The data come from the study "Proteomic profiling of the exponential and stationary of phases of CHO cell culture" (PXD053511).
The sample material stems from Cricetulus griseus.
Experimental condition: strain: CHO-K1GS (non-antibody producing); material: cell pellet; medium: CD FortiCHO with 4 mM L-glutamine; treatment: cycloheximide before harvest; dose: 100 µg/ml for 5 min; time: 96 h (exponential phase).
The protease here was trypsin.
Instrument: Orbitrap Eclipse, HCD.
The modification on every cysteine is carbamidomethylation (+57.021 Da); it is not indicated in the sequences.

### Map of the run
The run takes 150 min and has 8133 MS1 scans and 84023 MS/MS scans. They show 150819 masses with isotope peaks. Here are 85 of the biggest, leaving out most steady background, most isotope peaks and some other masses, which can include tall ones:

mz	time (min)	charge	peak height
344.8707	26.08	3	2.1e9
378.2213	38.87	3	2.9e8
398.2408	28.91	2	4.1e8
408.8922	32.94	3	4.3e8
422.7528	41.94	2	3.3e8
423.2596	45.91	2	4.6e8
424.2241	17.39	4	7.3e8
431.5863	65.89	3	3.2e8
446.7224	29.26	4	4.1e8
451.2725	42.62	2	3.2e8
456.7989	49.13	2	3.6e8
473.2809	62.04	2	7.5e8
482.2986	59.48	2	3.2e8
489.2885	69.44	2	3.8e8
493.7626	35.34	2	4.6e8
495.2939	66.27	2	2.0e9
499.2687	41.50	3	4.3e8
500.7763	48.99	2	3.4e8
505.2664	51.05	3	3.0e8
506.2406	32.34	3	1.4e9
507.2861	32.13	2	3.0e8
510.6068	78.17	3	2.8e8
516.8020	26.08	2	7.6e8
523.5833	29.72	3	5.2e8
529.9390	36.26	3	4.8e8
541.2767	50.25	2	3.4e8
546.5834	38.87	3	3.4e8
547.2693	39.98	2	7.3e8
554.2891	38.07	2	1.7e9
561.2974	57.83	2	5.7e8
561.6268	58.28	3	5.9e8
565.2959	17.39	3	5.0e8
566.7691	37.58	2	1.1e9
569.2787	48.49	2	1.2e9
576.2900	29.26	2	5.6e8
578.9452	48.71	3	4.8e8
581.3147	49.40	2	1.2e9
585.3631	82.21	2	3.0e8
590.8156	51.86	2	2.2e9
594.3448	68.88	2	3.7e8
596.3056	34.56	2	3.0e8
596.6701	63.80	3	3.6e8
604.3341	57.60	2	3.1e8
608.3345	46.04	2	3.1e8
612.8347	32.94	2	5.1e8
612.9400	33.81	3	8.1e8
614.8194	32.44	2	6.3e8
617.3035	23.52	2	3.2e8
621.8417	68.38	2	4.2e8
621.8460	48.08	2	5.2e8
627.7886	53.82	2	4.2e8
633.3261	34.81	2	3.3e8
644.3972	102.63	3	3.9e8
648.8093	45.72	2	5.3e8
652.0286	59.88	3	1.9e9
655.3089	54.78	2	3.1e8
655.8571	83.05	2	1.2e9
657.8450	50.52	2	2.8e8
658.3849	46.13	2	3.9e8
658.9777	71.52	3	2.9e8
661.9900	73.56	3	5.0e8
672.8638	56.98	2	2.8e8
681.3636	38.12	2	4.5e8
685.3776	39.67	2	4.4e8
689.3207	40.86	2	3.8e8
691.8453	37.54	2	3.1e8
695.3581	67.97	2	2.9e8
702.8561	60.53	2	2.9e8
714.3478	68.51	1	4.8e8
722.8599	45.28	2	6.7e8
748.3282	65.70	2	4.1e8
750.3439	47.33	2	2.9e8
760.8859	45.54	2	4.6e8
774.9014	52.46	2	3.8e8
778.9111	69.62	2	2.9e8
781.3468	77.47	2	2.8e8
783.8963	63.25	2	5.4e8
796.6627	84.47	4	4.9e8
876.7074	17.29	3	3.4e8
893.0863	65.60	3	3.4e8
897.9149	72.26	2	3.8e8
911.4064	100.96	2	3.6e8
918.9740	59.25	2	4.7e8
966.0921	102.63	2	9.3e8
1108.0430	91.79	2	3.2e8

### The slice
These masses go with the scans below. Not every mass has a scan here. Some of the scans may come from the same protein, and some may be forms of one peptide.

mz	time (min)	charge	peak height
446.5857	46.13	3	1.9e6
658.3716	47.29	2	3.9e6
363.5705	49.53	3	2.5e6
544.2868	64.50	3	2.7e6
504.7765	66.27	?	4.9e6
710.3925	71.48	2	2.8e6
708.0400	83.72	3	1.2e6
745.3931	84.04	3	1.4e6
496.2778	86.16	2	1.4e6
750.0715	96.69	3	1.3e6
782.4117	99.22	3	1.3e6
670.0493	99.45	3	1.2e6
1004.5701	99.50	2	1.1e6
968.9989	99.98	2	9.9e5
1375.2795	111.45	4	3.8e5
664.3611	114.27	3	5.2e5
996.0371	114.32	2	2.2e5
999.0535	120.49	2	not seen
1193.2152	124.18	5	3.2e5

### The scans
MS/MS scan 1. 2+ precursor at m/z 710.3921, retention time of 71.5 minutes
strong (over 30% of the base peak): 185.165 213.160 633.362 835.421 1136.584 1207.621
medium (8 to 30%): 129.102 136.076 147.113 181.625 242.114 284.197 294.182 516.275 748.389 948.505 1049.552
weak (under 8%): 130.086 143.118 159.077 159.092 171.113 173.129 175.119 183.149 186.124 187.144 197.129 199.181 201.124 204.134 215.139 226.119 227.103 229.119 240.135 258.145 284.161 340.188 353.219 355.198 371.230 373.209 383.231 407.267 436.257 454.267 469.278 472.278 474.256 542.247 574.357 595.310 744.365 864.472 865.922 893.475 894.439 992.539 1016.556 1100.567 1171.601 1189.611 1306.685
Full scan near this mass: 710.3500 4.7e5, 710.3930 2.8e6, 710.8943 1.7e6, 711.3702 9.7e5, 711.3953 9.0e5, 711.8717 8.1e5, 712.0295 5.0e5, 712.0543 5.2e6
Possible identities:
1. IVASTLSDPELFK - confident
From: Aspartate aminotransferase (Got1, G3GZZ0)
Peak annotations:
185.165	a2
1207.621	y11
633.362	y5
213.160	b2
835.421	y7
1136.584	y10
948.505	y8
1049.552	y9
284.197	b3
516.275	y9-H2O 2+
129.102	y1-H2O
748.389	y6
147.113	y1
294.182	y2
1189.611	y11-H2O
454.267	b5-H2O
171.113	int(VA)
215.139	int(TL)
407.267	y3
1306.685	y12
201.124	int(LS)
227.103	int(PE)
340.188	int(PEL)
187.144	int(TL-CO)
130.086	y1-NH3
472.278	b5
258.145	int(VAS)
353.219	b4-H2O
371.230	b4
143.118	int(VA-CO)
240.135	int(VAS-H2O)
595.310	y11-H2O 2+
173.129	int(LS-CO)
159.077	int(AS)
373.209	int(ASTL)
197.129	int(TL-H2O)

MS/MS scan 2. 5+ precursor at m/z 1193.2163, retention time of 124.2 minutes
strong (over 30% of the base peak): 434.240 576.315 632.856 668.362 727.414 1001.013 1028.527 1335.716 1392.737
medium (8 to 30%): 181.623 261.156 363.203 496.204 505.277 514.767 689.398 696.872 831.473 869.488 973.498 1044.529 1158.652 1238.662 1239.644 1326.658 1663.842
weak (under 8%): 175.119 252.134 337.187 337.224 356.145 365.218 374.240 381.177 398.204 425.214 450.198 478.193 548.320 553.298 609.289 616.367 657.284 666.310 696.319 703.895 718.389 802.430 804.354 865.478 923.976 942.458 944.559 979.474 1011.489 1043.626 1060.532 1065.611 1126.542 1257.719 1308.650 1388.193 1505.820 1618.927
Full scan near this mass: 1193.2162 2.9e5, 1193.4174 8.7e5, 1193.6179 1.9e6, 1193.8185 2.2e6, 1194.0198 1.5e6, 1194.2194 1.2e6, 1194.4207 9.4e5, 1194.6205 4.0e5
Possible identities: no confident match

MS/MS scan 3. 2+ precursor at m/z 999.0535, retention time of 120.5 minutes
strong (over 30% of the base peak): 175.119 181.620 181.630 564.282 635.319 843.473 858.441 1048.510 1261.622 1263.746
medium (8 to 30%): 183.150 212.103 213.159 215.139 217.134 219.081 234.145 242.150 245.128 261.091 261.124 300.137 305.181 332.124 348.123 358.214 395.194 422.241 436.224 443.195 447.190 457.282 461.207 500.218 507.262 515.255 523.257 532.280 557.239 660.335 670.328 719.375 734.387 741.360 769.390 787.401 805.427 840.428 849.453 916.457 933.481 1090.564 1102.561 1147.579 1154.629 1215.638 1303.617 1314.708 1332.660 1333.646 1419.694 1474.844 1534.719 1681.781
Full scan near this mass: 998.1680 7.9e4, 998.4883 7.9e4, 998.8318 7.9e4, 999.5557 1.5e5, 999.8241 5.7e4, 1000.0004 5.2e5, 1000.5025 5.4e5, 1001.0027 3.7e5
Possible identities: no confident match
Seems to contain ions of: VSMELGGLAPFIVFDSANVDQAVAGAMASK/3 at m/z 999.17, with y2 234.145, y3 305.181, y4 436.224, b4 447.190, y5 507.262, y6 564.282, y7 635.319, y8 734.387, b8 787.401, y9 805.427, b9 858.441, y10 933.481, y11 1048.510, b11 1102.561, y12 1147.579, b12 1215.638, y13 1261.622, b13 1314.708, y14 1332.660, y15 1419.694, y16 1534.719, y17 1681.781

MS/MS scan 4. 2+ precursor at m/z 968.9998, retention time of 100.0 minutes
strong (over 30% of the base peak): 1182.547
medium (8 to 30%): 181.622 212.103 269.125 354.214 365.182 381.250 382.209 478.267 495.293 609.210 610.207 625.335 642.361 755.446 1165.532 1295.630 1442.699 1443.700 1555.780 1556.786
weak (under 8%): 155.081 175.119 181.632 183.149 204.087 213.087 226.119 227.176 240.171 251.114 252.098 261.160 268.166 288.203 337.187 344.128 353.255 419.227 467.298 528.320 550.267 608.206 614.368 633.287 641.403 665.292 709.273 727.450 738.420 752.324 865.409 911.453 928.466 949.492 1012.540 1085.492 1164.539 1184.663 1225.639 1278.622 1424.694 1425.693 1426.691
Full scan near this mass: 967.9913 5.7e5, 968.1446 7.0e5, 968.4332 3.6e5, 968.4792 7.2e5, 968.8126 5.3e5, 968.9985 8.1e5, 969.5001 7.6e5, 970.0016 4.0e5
Possible identities:
1. NPGIIFIPGYLSDMNGTK - confident
From: Palmitoyl-protein thioesterase ABHD10, mitochondrial (Abhd10, A0A8C2QLE0)
Peak annotations:
1182.547	y11
269.125	b3
382.209	b4
1443.700	y13 M+1
212.103	b2
642.361	b6
1556.786	y14 M+1
1442.699	y13
1555.780	y14
625.335	b6-NH3
495.293	b5
1295.630	y12
354.214	a4
478.267	b5-NH3
365.182	b4-NH3
755.446	b7
381.250	int(PGII)
1165.532	y11-H2O M+1
268.166	int(PGI)
738.420	b7-NH3
528.320	int(PGIIF)
550.267	y5
1164.539	y11-H2O
752.324	y7
261.160	int(IF)
1085.492	y10
467.298	a5
865.409	y8
155.081	int(PG)
251.114	b3-H2O
665.292	y6
641.403	int(PGIIFI)
227.176	int(II)
614.368	a6
252.098	b3-NH3
633.287	int(PGYLSD)
727.450	a7
419.227	y4
1424.694	y13-H2O

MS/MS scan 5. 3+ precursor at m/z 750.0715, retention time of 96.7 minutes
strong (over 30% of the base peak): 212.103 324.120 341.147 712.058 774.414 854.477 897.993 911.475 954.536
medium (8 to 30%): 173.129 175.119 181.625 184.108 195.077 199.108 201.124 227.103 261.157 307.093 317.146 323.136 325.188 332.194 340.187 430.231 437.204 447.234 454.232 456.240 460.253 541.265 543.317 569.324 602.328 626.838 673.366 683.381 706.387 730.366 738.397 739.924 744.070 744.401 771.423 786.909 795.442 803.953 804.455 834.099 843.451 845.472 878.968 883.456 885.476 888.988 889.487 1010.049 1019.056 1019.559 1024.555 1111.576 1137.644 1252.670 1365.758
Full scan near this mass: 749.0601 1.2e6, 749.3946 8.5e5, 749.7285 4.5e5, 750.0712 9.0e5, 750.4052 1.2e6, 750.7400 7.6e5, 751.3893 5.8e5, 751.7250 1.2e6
Possible identities:
1. NPELSTQLIDIIHTAAAQANK - confident
From: Testis expressed gene 10 (Tex10, A0A3L7I311)
Peak annotations:
897.993	y17 2+
212.103	b2
341.147	b3
911.475	y9
954.536	y18 2+
712.058	y20 3+
774.414	y8
854.477	y16 2+
324.120	b3-NH3
739.924	y14 2+
1024.555	y10
195.077	b2-NH3
683.381	y13 2+
1252.670	y12
227.103	int(PE)
456.240	y9 2+
1019.559	y19 2+ M+1
454.232	b4
795.442	y15-NH3 2+
804.455	y15 2+ M+1
744.401	prec-NH3 3+
626.838	y12 2+
673.366	y7
1019.056	y19 2+
1365.758	y13
602.328	y6
803.953	y15 2+
437.204	b4-NH3
430.231	int(LSTQ)
889.487	y17-NH3 2+
332.194	y3
1111.576	b10
261.157	y2
184.108	a2
201.124	int(LS)
1137.644	y11
569.324	y11 2+
744.070	prec-H2O 3+
173.129	int(LS-CO)
340.187	int(PEL)
1010.049	y19-H2O 2+
888.988	y17-H2O 2+
541.265	b5
199.108	int(PE-CO)
447.234	y9-H2O 2+
845.472	y16-H2O 2+
323.136	b3-H2O
460.253	y4
317.146	int(STQ)
883.456	b8

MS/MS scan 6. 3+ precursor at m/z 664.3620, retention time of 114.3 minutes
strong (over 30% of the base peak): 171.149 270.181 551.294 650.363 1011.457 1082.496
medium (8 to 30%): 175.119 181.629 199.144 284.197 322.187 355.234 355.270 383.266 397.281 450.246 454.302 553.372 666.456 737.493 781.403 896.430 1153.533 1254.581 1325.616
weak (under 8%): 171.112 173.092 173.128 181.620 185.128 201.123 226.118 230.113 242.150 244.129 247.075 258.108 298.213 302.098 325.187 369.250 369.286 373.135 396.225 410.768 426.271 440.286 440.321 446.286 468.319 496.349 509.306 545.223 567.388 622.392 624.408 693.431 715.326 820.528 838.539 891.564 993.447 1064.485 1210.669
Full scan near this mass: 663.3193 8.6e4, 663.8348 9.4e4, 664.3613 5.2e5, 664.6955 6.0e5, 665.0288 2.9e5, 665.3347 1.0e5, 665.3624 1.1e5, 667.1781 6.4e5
Possible identities:
1. VVALIGIATAADDMVTQFR - confident
From: Palmitoyl-protein thioesterase ABHD10, mitochondrial (Abhd10, A0A8C2QLE0)
Peak annotations:
551.294	y4
650.363	y5
1082.496	y9
1011.457	y8
171.149	a2
270.181	b3
199.144	b2
781.403	y6
896.430	y7
322.187	y2
553.372	b6
383.266	b4
175.119	y1
1153.533	y10
450.246	y3
666.456	b7
1254.581	y11
284.197	int(VAL)
355.270	a4
397.281	int(VALI)
355.234	int(ALIG)
1325.616	y12
737.493	b8
820.528	b9-H2O
302.098	int(ADD)
496.349	b5
242.150	int(GIA)
173.092	int(AT)
226.118	int(ATA-H2O)
1064.485	y9-H2O
171.112	int(VA)
185.128	int(AL)
1210.669	b13
373.135	int(AADD)
891.564	b10-H2O
230.113	int(TQ)
838.539	b9
993.447	y8-H2O
173.128	int(VT-CO)
201.123	int(VT)
298.213	int(ALI)
244.129	int(ATA)
258.108	int(AAD)
247.075	int(DM)

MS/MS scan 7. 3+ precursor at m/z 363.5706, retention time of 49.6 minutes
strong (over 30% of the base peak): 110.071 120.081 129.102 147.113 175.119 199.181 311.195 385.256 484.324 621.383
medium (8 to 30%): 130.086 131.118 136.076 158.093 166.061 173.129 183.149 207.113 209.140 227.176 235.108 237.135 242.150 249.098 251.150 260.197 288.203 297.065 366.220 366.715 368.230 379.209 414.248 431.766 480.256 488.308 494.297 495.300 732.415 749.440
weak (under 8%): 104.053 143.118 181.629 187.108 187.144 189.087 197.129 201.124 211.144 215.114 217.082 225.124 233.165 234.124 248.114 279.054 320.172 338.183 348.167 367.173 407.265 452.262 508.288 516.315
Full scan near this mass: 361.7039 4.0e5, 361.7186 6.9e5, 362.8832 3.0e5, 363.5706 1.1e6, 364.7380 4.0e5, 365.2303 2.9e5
Possible identities:
1. LLLQHVPLR - confident
From: Testis expressed gene 10 (Tex10, A0A3L7I311)
Peak annotations:
385.256	y3
621.383	y5
199.181	a2
175.119	y1
484.324	y4
311.195	y5 2+
110.071	imm. H
749.440	y6
379.209	int(LQH)
366.715	y6-NH3 2+
227.176	b2
209.140	int(HV-CO)
237.135	int(HV)
288.203	y2
368.230	y3-NH3
431.766	y7 2+
732.415	y6-NH3
488.308	y8 2+
183.149	int(PL-CO)
242.150	int(LQ)
158.093	y1-NH3
197.129	int(VP)
211.144	int(PL)

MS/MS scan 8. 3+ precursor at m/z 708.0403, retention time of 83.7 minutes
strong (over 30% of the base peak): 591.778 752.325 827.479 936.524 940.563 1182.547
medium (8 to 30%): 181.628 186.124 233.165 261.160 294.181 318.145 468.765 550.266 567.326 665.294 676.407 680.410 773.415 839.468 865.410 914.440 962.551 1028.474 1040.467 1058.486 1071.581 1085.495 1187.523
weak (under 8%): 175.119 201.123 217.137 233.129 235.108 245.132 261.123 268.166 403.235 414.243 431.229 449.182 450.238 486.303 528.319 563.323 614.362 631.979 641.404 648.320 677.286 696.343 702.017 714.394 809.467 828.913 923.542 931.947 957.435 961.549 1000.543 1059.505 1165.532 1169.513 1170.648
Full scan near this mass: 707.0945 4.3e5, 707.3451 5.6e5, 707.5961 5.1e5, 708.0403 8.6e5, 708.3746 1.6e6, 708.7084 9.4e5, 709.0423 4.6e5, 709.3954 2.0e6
Against scan 4, this peptide measures about 185.11 Da heavier. Recurring here: that scan's y5, y6, y7, y8, y10 and y11. Moved by the same mass: scan 4's b4 to 567.326 (b6 here), b5 to 680.410 (b7 here), b6 to 827.479 (b8 here), b7 to 940.563 (b9 here).
Possible identities:
1. GKNPGIIFIPGYLSDMNGTK - confident
From: Palmitoyl-protein thioesterase ABHD10, mitochondrial (Abhd10, A0A8C2QLE0)
Peak annotations:
1182.547	y11
591.778	y11 2+
752.325	y7
827.479	b8
940.563	b9
865.410	y8
1085.495	y10
680.410	b7
1028.474	y9
318.145	int(PGY)
550.266	y5
665.294	y6
567.326	b6
186.124	b2
528.319	int(PGIIF)
809.467	b8-H2O
923.542	b9-NH3
431.229	int(IPGY)
641.404	int(PGIIFI)
648.320	y12 2+
414.243	b8 2+
268.166	int(PGI)
201.123	int(LS)
Probable co-eluting peptide: FLESHLDDTEPYLLTMAK/3 at m/z 708.35, with b2 261.160, y4 450.238, y5 563.323, y6 676.407, y7 839.468, y8 936.524, b8 957.435, b9 1058.486, b10 1187.523

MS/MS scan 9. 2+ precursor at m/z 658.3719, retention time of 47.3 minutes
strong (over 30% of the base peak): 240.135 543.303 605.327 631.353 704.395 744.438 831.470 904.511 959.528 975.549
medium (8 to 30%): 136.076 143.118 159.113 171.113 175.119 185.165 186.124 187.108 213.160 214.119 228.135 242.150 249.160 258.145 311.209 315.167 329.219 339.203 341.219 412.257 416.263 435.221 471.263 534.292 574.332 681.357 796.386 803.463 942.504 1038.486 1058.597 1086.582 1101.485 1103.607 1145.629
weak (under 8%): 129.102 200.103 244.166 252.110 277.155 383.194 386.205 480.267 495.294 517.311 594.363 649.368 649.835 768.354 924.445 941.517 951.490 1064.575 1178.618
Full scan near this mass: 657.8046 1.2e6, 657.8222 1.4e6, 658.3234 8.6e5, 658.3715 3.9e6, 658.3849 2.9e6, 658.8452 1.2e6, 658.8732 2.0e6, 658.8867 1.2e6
Possible identities:
1. VASVQSLGGTGALR - confident
From: Aspartate aminotransferase (Got1, G3GZZ0)
Peak annotations:
631.353	y7
831.470	y9
959.528	y10
744.438	y8
240.135	b3-H2O
258.145	b3
1145.629	y12
339.203	b4-H2O
171.113	b2
574.332	y6
175.119	y1
942.504	y10-NH3
471.263	y10-H2O 2+
143.118	a2
159.113	int(SV-CO)
1058.597	y11
228.135	int(VQ)
315.167	int(SVQ)
242.150	int(GAL)
416.263	y4
187.108	int(SV)
480.267	y10 2+
386.205	int(ASVQ)
649.368	prec-H2O 2+
941.517	y10-H2O
517.311	y5
Probable co-eluting peptide: VLQATVVAVGSGSK/2 at m/z 658.38, with b2 213.160, b3 341.219, b4 412.257, y5 435.221, y6 534.292, y7 605.327, y8 704.395, y9 803.463, y10 904.511, y11 975.549, y12 1103.607

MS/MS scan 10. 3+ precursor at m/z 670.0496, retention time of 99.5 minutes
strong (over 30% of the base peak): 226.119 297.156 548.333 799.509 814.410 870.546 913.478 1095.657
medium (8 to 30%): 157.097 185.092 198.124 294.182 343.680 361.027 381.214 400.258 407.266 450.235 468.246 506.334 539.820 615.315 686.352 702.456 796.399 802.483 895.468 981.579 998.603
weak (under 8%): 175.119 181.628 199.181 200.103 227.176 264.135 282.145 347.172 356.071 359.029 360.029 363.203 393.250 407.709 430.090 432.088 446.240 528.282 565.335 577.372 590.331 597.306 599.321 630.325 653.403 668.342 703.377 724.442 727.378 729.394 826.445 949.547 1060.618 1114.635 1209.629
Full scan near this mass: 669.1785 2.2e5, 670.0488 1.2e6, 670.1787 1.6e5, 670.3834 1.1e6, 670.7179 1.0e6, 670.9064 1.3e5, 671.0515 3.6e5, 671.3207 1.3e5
Possible identities:
1. SPPSVFAQVPQAPPVLVFK - fairly confident
From: Aspartate aminotransferase (Got1, G3GZZ0)
Peak annotations:
799.509	y7
1095.657	y10
548.333	y10 2+
814.410	b8
913.478	b9
226.119	int(PQ)
870.546	y8
297.156	int(PQA)
400.258	y7 2+
615.315	b6
506.334	y4
686.352	b7
796.399	b8-H2O
895.468	b9-H2O
702.456	y6
294.182	y2
381.214	int(PPSV)
450.235	b5-H2O
157.097	a2
539.820	y10-NH3 2+
185.092	b2
468.246	b5
981.579	y9-NH3
198.124	int(PQ-CO)
407.266	int(PPVL)
998.603	y9
597.306	b6-H2O
528.282	int(PPSVF)
668.342	b7-H2O
347.172	int(FAQ)
200.103	int(AQ)
630.325	int(PSVFAQ)
590.331	int(PQAPPV)
653.403	int(PPVLVF)
393.250	y3
599.321	int(PPSVFA)
282.145	b3
446.240	int(VFAQ)
1209.629	b12
264.135	b3-H2O

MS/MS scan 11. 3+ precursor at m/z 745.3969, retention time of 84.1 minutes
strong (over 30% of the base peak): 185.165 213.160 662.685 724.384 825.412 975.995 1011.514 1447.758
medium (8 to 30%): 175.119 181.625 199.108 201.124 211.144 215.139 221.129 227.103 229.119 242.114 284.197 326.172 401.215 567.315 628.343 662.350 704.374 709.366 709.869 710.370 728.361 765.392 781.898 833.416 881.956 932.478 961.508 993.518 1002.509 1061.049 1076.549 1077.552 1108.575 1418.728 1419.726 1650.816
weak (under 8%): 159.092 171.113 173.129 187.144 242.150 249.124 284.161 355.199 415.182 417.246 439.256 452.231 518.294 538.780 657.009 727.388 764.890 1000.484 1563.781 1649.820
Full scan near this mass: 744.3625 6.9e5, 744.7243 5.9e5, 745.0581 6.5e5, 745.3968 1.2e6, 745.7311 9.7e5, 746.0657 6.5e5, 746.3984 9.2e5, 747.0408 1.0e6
Against scan 1, this peptide measures about 814.40 Da heavier. Shared peaks include scan 1's b2 and b3. Shifted by that mass: scan 1's y1 to 961.508 (y8 here), y2 to 1108.575 (y9 here), y5 to 1447.758 (y12 here), y7 to 1649.820 (y14 here).
Possible identities:
1. IVASTLSDPELFKEWTGNVK - confident
From: Aspartate aminotransferase (Got1, G3GZZ0)
Peak annotations:
185.165	a2
1011.514	y18 2+
213.160	b2
724.384	y12 2+
1447.758	y12
975.995	y17 2+
825.412	y14 2+
881.956	y15 2+
227.103	int(PE)
932.478	y16 2+
201.124	int(LS)
781.898	y13 2+
1108.575	y9
284.197	b3
833.416	y7
961.508	y8
1002.509	y18-H2O 2+
215.139	int(TL)
1061.049	y19 2+
199.108	int(PE-CO)
1650.816	y14 M+1
704.374	y6
417.246	y4
518.294	y5
1649.820	y14
159.092	imm. W
173.129	int(LS-CO)
187.144	int(TL-CO)
171.113	int(VA)

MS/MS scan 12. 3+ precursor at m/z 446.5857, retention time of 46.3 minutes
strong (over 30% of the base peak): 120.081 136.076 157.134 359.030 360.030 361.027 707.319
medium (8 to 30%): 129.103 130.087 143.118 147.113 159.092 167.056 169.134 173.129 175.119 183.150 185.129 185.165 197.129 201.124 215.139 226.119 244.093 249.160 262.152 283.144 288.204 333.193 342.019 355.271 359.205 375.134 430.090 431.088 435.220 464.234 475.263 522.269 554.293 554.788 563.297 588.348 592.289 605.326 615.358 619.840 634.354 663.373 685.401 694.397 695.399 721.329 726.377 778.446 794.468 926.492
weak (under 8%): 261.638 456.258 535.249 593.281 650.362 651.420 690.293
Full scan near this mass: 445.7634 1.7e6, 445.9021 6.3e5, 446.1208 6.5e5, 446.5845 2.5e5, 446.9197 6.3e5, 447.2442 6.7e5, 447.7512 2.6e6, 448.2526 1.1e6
Possible identities: unassigned

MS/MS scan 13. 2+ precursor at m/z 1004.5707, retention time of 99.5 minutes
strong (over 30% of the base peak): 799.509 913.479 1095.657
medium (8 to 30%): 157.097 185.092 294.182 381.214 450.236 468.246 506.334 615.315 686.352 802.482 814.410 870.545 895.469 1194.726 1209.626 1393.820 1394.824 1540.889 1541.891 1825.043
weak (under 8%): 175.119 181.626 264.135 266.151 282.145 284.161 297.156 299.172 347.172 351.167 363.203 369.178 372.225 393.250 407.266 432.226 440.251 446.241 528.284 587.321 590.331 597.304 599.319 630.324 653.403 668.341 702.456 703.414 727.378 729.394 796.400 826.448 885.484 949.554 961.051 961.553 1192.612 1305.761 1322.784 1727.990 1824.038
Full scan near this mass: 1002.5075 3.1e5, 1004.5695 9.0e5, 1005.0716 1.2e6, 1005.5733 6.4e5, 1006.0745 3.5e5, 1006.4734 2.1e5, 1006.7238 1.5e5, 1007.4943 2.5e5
The same neutral mass as scan 10, in a different charge state and at about the same time. Shared peaks include scan 10's b12, y2, y3, y4, y6, y7, y8 and y10.
Possible identities:
1. SPPSVFAQVPQAPPVLVFK - confident
From: Aspartate aminotransferase (Got1, G3GZZ0)
Peak annotations:
1095.657	y10
799.509	y7
913.479	b9
1194.726	y11
450.236	b5-H2O
1541.891	y14 M+1
1540.889	y14
895.469	b9-H2O
157.097	a2
814.410	b8
506.334	y4
1394.824	y13 M+1
294.182	y2
185.092	b2
1209.626	b12
381.214	int(PPSV)
870.545	y8
468.246	b5
615.315	b6
1393.820	y13
686.352	b7
1825.043	y17 M+1
1322.784	y12
597.304	b6-H2O
961.553	y18 2+ M+1
1824.038	y17
282.145	b3
351.167	b4-H2O
796.400	b8-H2O
407.266	int(PPVL)
668.341	b7-H2O
369.178	b4
528.284	int(PPSVF)
590.331	int(PQAPPV)
1305.761	y12-NH3
440.251	a5
264.135	b3-H2O
702.456	y6
961.051	y18 2+
393.250	y3
446.241	int(VFAQ)
266.151	int(APP)
599.319	int(PPSVFA)
630.324	int(PSVFAQ)
587.321	a6
653.403	int(PPVLVF)
299.172	int(AQV)
297.156	int(PQA)
885.484	a9
284.161	int(PSV)
347.172	int(FAQ)

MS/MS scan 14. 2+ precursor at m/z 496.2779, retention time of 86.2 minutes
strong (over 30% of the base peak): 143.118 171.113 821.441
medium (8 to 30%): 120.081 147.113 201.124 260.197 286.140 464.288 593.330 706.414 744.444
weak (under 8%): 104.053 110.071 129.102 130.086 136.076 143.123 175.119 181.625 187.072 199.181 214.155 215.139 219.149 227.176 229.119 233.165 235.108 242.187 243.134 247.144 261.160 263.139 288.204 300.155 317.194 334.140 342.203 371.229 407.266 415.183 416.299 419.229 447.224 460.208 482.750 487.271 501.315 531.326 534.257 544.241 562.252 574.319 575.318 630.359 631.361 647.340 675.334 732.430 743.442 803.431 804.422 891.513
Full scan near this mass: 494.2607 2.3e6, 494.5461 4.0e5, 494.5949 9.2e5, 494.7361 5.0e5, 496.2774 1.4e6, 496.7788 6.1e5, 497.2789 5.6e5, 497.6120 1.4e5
Possible identities:
1. GLDLEGFLK - confident
From: Aspartate aminotransferase (Got1, G3GZZ0)
Peak annotations:
143.118	a2
821.441	y7
171.113	b2
706.414	y6
593.330	y5
286.140	b3
464.288	y4
120.081	imm. F
201.124	int(LD-CO)
260.197	y2
147.113	y1
229.119	int(LD)
129.102	y1-H2O
233.165	int(FL-CO)
415.183	int(DLEG)
803.431	y7-H2O
334.140	int(EGF)
130.086	y1-NH3
487.271	prec-H2O 2+
575.318	y5-H2O
407.266	y3
242.187	y2-H2O
261.160	int(FL)
447.224	int(LEGF)
243.134	int(LE)
804.422	y7-NH3
300.155	int(LEG)
215.139	int(LE-CO)
342.203	int(LDL)
187.072	int(EG)

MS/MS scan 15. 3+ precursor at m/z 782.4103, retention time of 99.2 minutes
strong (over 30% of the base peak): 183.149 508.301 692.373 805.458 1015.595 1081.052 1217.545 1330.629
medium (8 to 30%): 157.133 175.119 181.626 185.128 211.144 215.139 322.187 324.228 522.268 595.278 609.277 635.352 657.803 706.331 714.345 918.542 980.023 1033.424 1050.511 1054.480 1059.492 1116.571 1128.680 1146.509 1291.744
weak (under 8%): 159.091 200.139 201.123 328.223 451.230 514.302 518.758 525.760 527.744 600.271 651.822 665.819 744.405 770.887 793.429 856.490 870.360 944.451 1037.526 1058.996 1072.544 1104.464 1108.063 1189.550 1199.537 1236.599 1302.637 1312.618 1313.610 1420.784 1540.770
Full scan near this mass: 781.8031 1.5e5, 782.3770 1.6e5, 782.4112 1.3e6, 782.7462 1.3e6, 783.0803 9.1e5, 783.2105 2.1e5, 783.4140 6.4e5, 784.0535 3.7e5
Possible identities:
1. IASDSSLNHEYLPILGLAEFR - confident
From: Aspartate aminotransferase (Got1, G3GZZ0)
Peak annotations:
692.373	y6
1015.595	y9
805.458	y7
1330.629	b12
1081.052	y19 2+
1217.545	b11
508.301	y9 2+
183.149	int(LP-CO)
1116.571	y20 2+
211.144	int(LP)
157.133	a2
522.268	y4
185.128	b2
635.352	y5
714.345	b13 2+
918.542	y8
322.187	y2
1291.744	y11
1054.480	b10
609.277	b11 2+
175.119	y1
980.023	y17 2+
324.228	int(LPI)
1128.680	y10
1072.544	y19-NH3 2+
527.744	b10 2+
665.819	b12 2+
1108.063	y20-NH3 2+
1302.637	a12
1037.526	y18 2+
451.230	y3
1540.770	b14
1313.610	b12-NH3
600.271	b11-H2O 2+
1420.784	y12
1312.618	b12-H2O
1189.550	a11
770.887	b14 2+
201.123	int(SL)
1199.537	b11-H2O

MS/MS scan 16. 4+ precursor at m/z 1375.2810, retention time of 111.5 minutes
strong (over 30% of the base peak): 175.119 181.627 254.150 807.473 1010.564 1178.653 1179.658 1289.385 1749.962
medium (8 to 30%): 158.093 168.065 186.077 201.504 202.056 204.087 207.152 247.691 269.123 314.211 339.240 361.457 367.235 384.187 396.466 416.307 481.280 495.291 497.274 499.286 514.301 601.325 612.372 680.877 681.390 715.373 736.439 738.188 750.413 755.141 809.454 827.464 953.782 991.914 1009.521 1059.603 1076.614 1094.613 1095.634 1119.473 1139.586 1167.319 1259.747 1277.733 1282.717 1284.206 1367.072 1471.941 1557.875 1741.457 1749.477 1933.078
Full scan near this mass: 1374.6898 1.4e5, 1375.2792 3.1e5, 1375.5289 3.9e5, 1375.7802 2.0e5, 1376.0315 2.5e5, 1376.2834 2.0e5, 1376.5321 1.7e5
Possible identities: no reliable match

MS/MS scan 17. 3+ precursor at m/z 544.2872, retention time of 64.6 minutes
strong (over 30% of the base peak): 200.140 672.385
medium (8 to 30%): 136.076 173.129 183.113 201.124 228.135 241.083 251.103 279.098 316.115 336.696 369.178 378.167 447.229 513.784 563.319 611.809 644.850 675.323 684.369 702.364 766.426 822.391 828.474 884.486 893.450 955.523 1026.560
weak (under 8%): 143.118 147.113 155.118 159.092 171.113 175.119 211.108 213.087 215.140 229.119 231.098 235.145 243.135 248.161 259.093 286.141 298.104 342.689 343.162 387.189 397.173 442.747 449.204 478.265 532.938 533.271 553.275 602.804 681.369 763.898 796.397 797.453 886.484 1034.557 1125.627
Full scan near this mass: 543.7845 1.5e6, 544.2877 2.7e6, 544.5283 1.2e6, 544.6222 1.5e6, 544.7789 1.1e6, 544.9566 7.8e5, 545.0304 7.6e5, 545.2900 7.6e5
Possible identities:
1. NLDYVAASIHEAVTK - confident
From: Aspartate aminotransferase (Got1, G3GZZ0)
Peak annotations:
200.140	a2
1026.560	y10
513.784	y10 2+
702.364	y13 2+
228.135	b2
563.319	y11 2+
955.523	y9
884.486	y8
684.369	y6
136.076	imm. Y
201.124	y4-NH3 2+
644.850	y12 2+
378.167	int(DYV)
147.113	y1
478.265	y9 2+
248.161	y2
1125.627	y11
343.162	b3
442.747	y8 2+
797.453	y7
342.689	y6 2+
449.204	int(DYVA)
211.108	b2-NH3

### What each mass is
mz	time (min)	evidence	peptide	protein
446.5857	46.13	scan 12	no label	-
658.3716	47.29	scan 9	VASVQSLGGTGALR	Got1
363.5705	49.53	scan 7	LLLQHVPLR	Tex10
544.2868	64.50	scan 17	NLDYVAASIHEAVTK	Got1
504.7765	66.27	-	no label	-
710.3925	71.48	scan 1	IVASTLSDPELFK	Got1
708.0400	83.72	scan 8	GKNPGIIFIPGYLSDMNGTK	Abhd10
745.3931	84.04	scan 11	IVASTLSDPELFKEWTGNVK	Got1
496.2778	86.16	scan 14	GLDLEGFLK	Got1
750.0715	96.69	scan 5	NPELSTQLIDIIHTAAAQANK	Tex10
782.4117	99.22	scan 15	IASDSSLNHEYLPILGLAEFR	Got1
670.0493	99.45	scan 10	SPPSVFAQVPQAPPVLVFK	Got1
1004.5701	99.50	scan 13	SPPSVFAQVPQAPPVLVFK	Got1
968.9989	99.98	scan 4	NPGIIFIPGYLSDMNGTK	Abhd10
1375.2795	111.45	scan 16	no label	-
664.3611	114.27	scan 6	VVALIGIATAADDMVTQFR	Abhd10
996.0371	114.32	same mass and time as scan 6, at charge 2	VVALIGIATAADDMVTQFR	Abhd10
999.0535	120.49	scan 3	no label	-
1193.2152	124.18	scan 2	no label	-

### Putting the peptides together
- Scans 1, 9, 10, 11, 13, 14, 15 and 17: 7 peptides of Aspartate aminotransferase (Got1, G3GZZ0). These scans cover residues 2-20, 61-81, 101-114, 168-176, 306-325 and 397-411 of its 413 residues.
- Scans 4, 6 and 8: 3 peptides of Palmitoyl-protein thioesterase ABHD10, mitochondrial (Abhd10, A0A8C2QLE0). These scans cover residues 64-83 and 160-178 of its 297 residues.
- Scans 5 and 7: 2 peptides of Testis expressed gene 10 (Tex10, A0A3L7I311). These scans cover residues 565-585 and 865-873 of its 928 residues.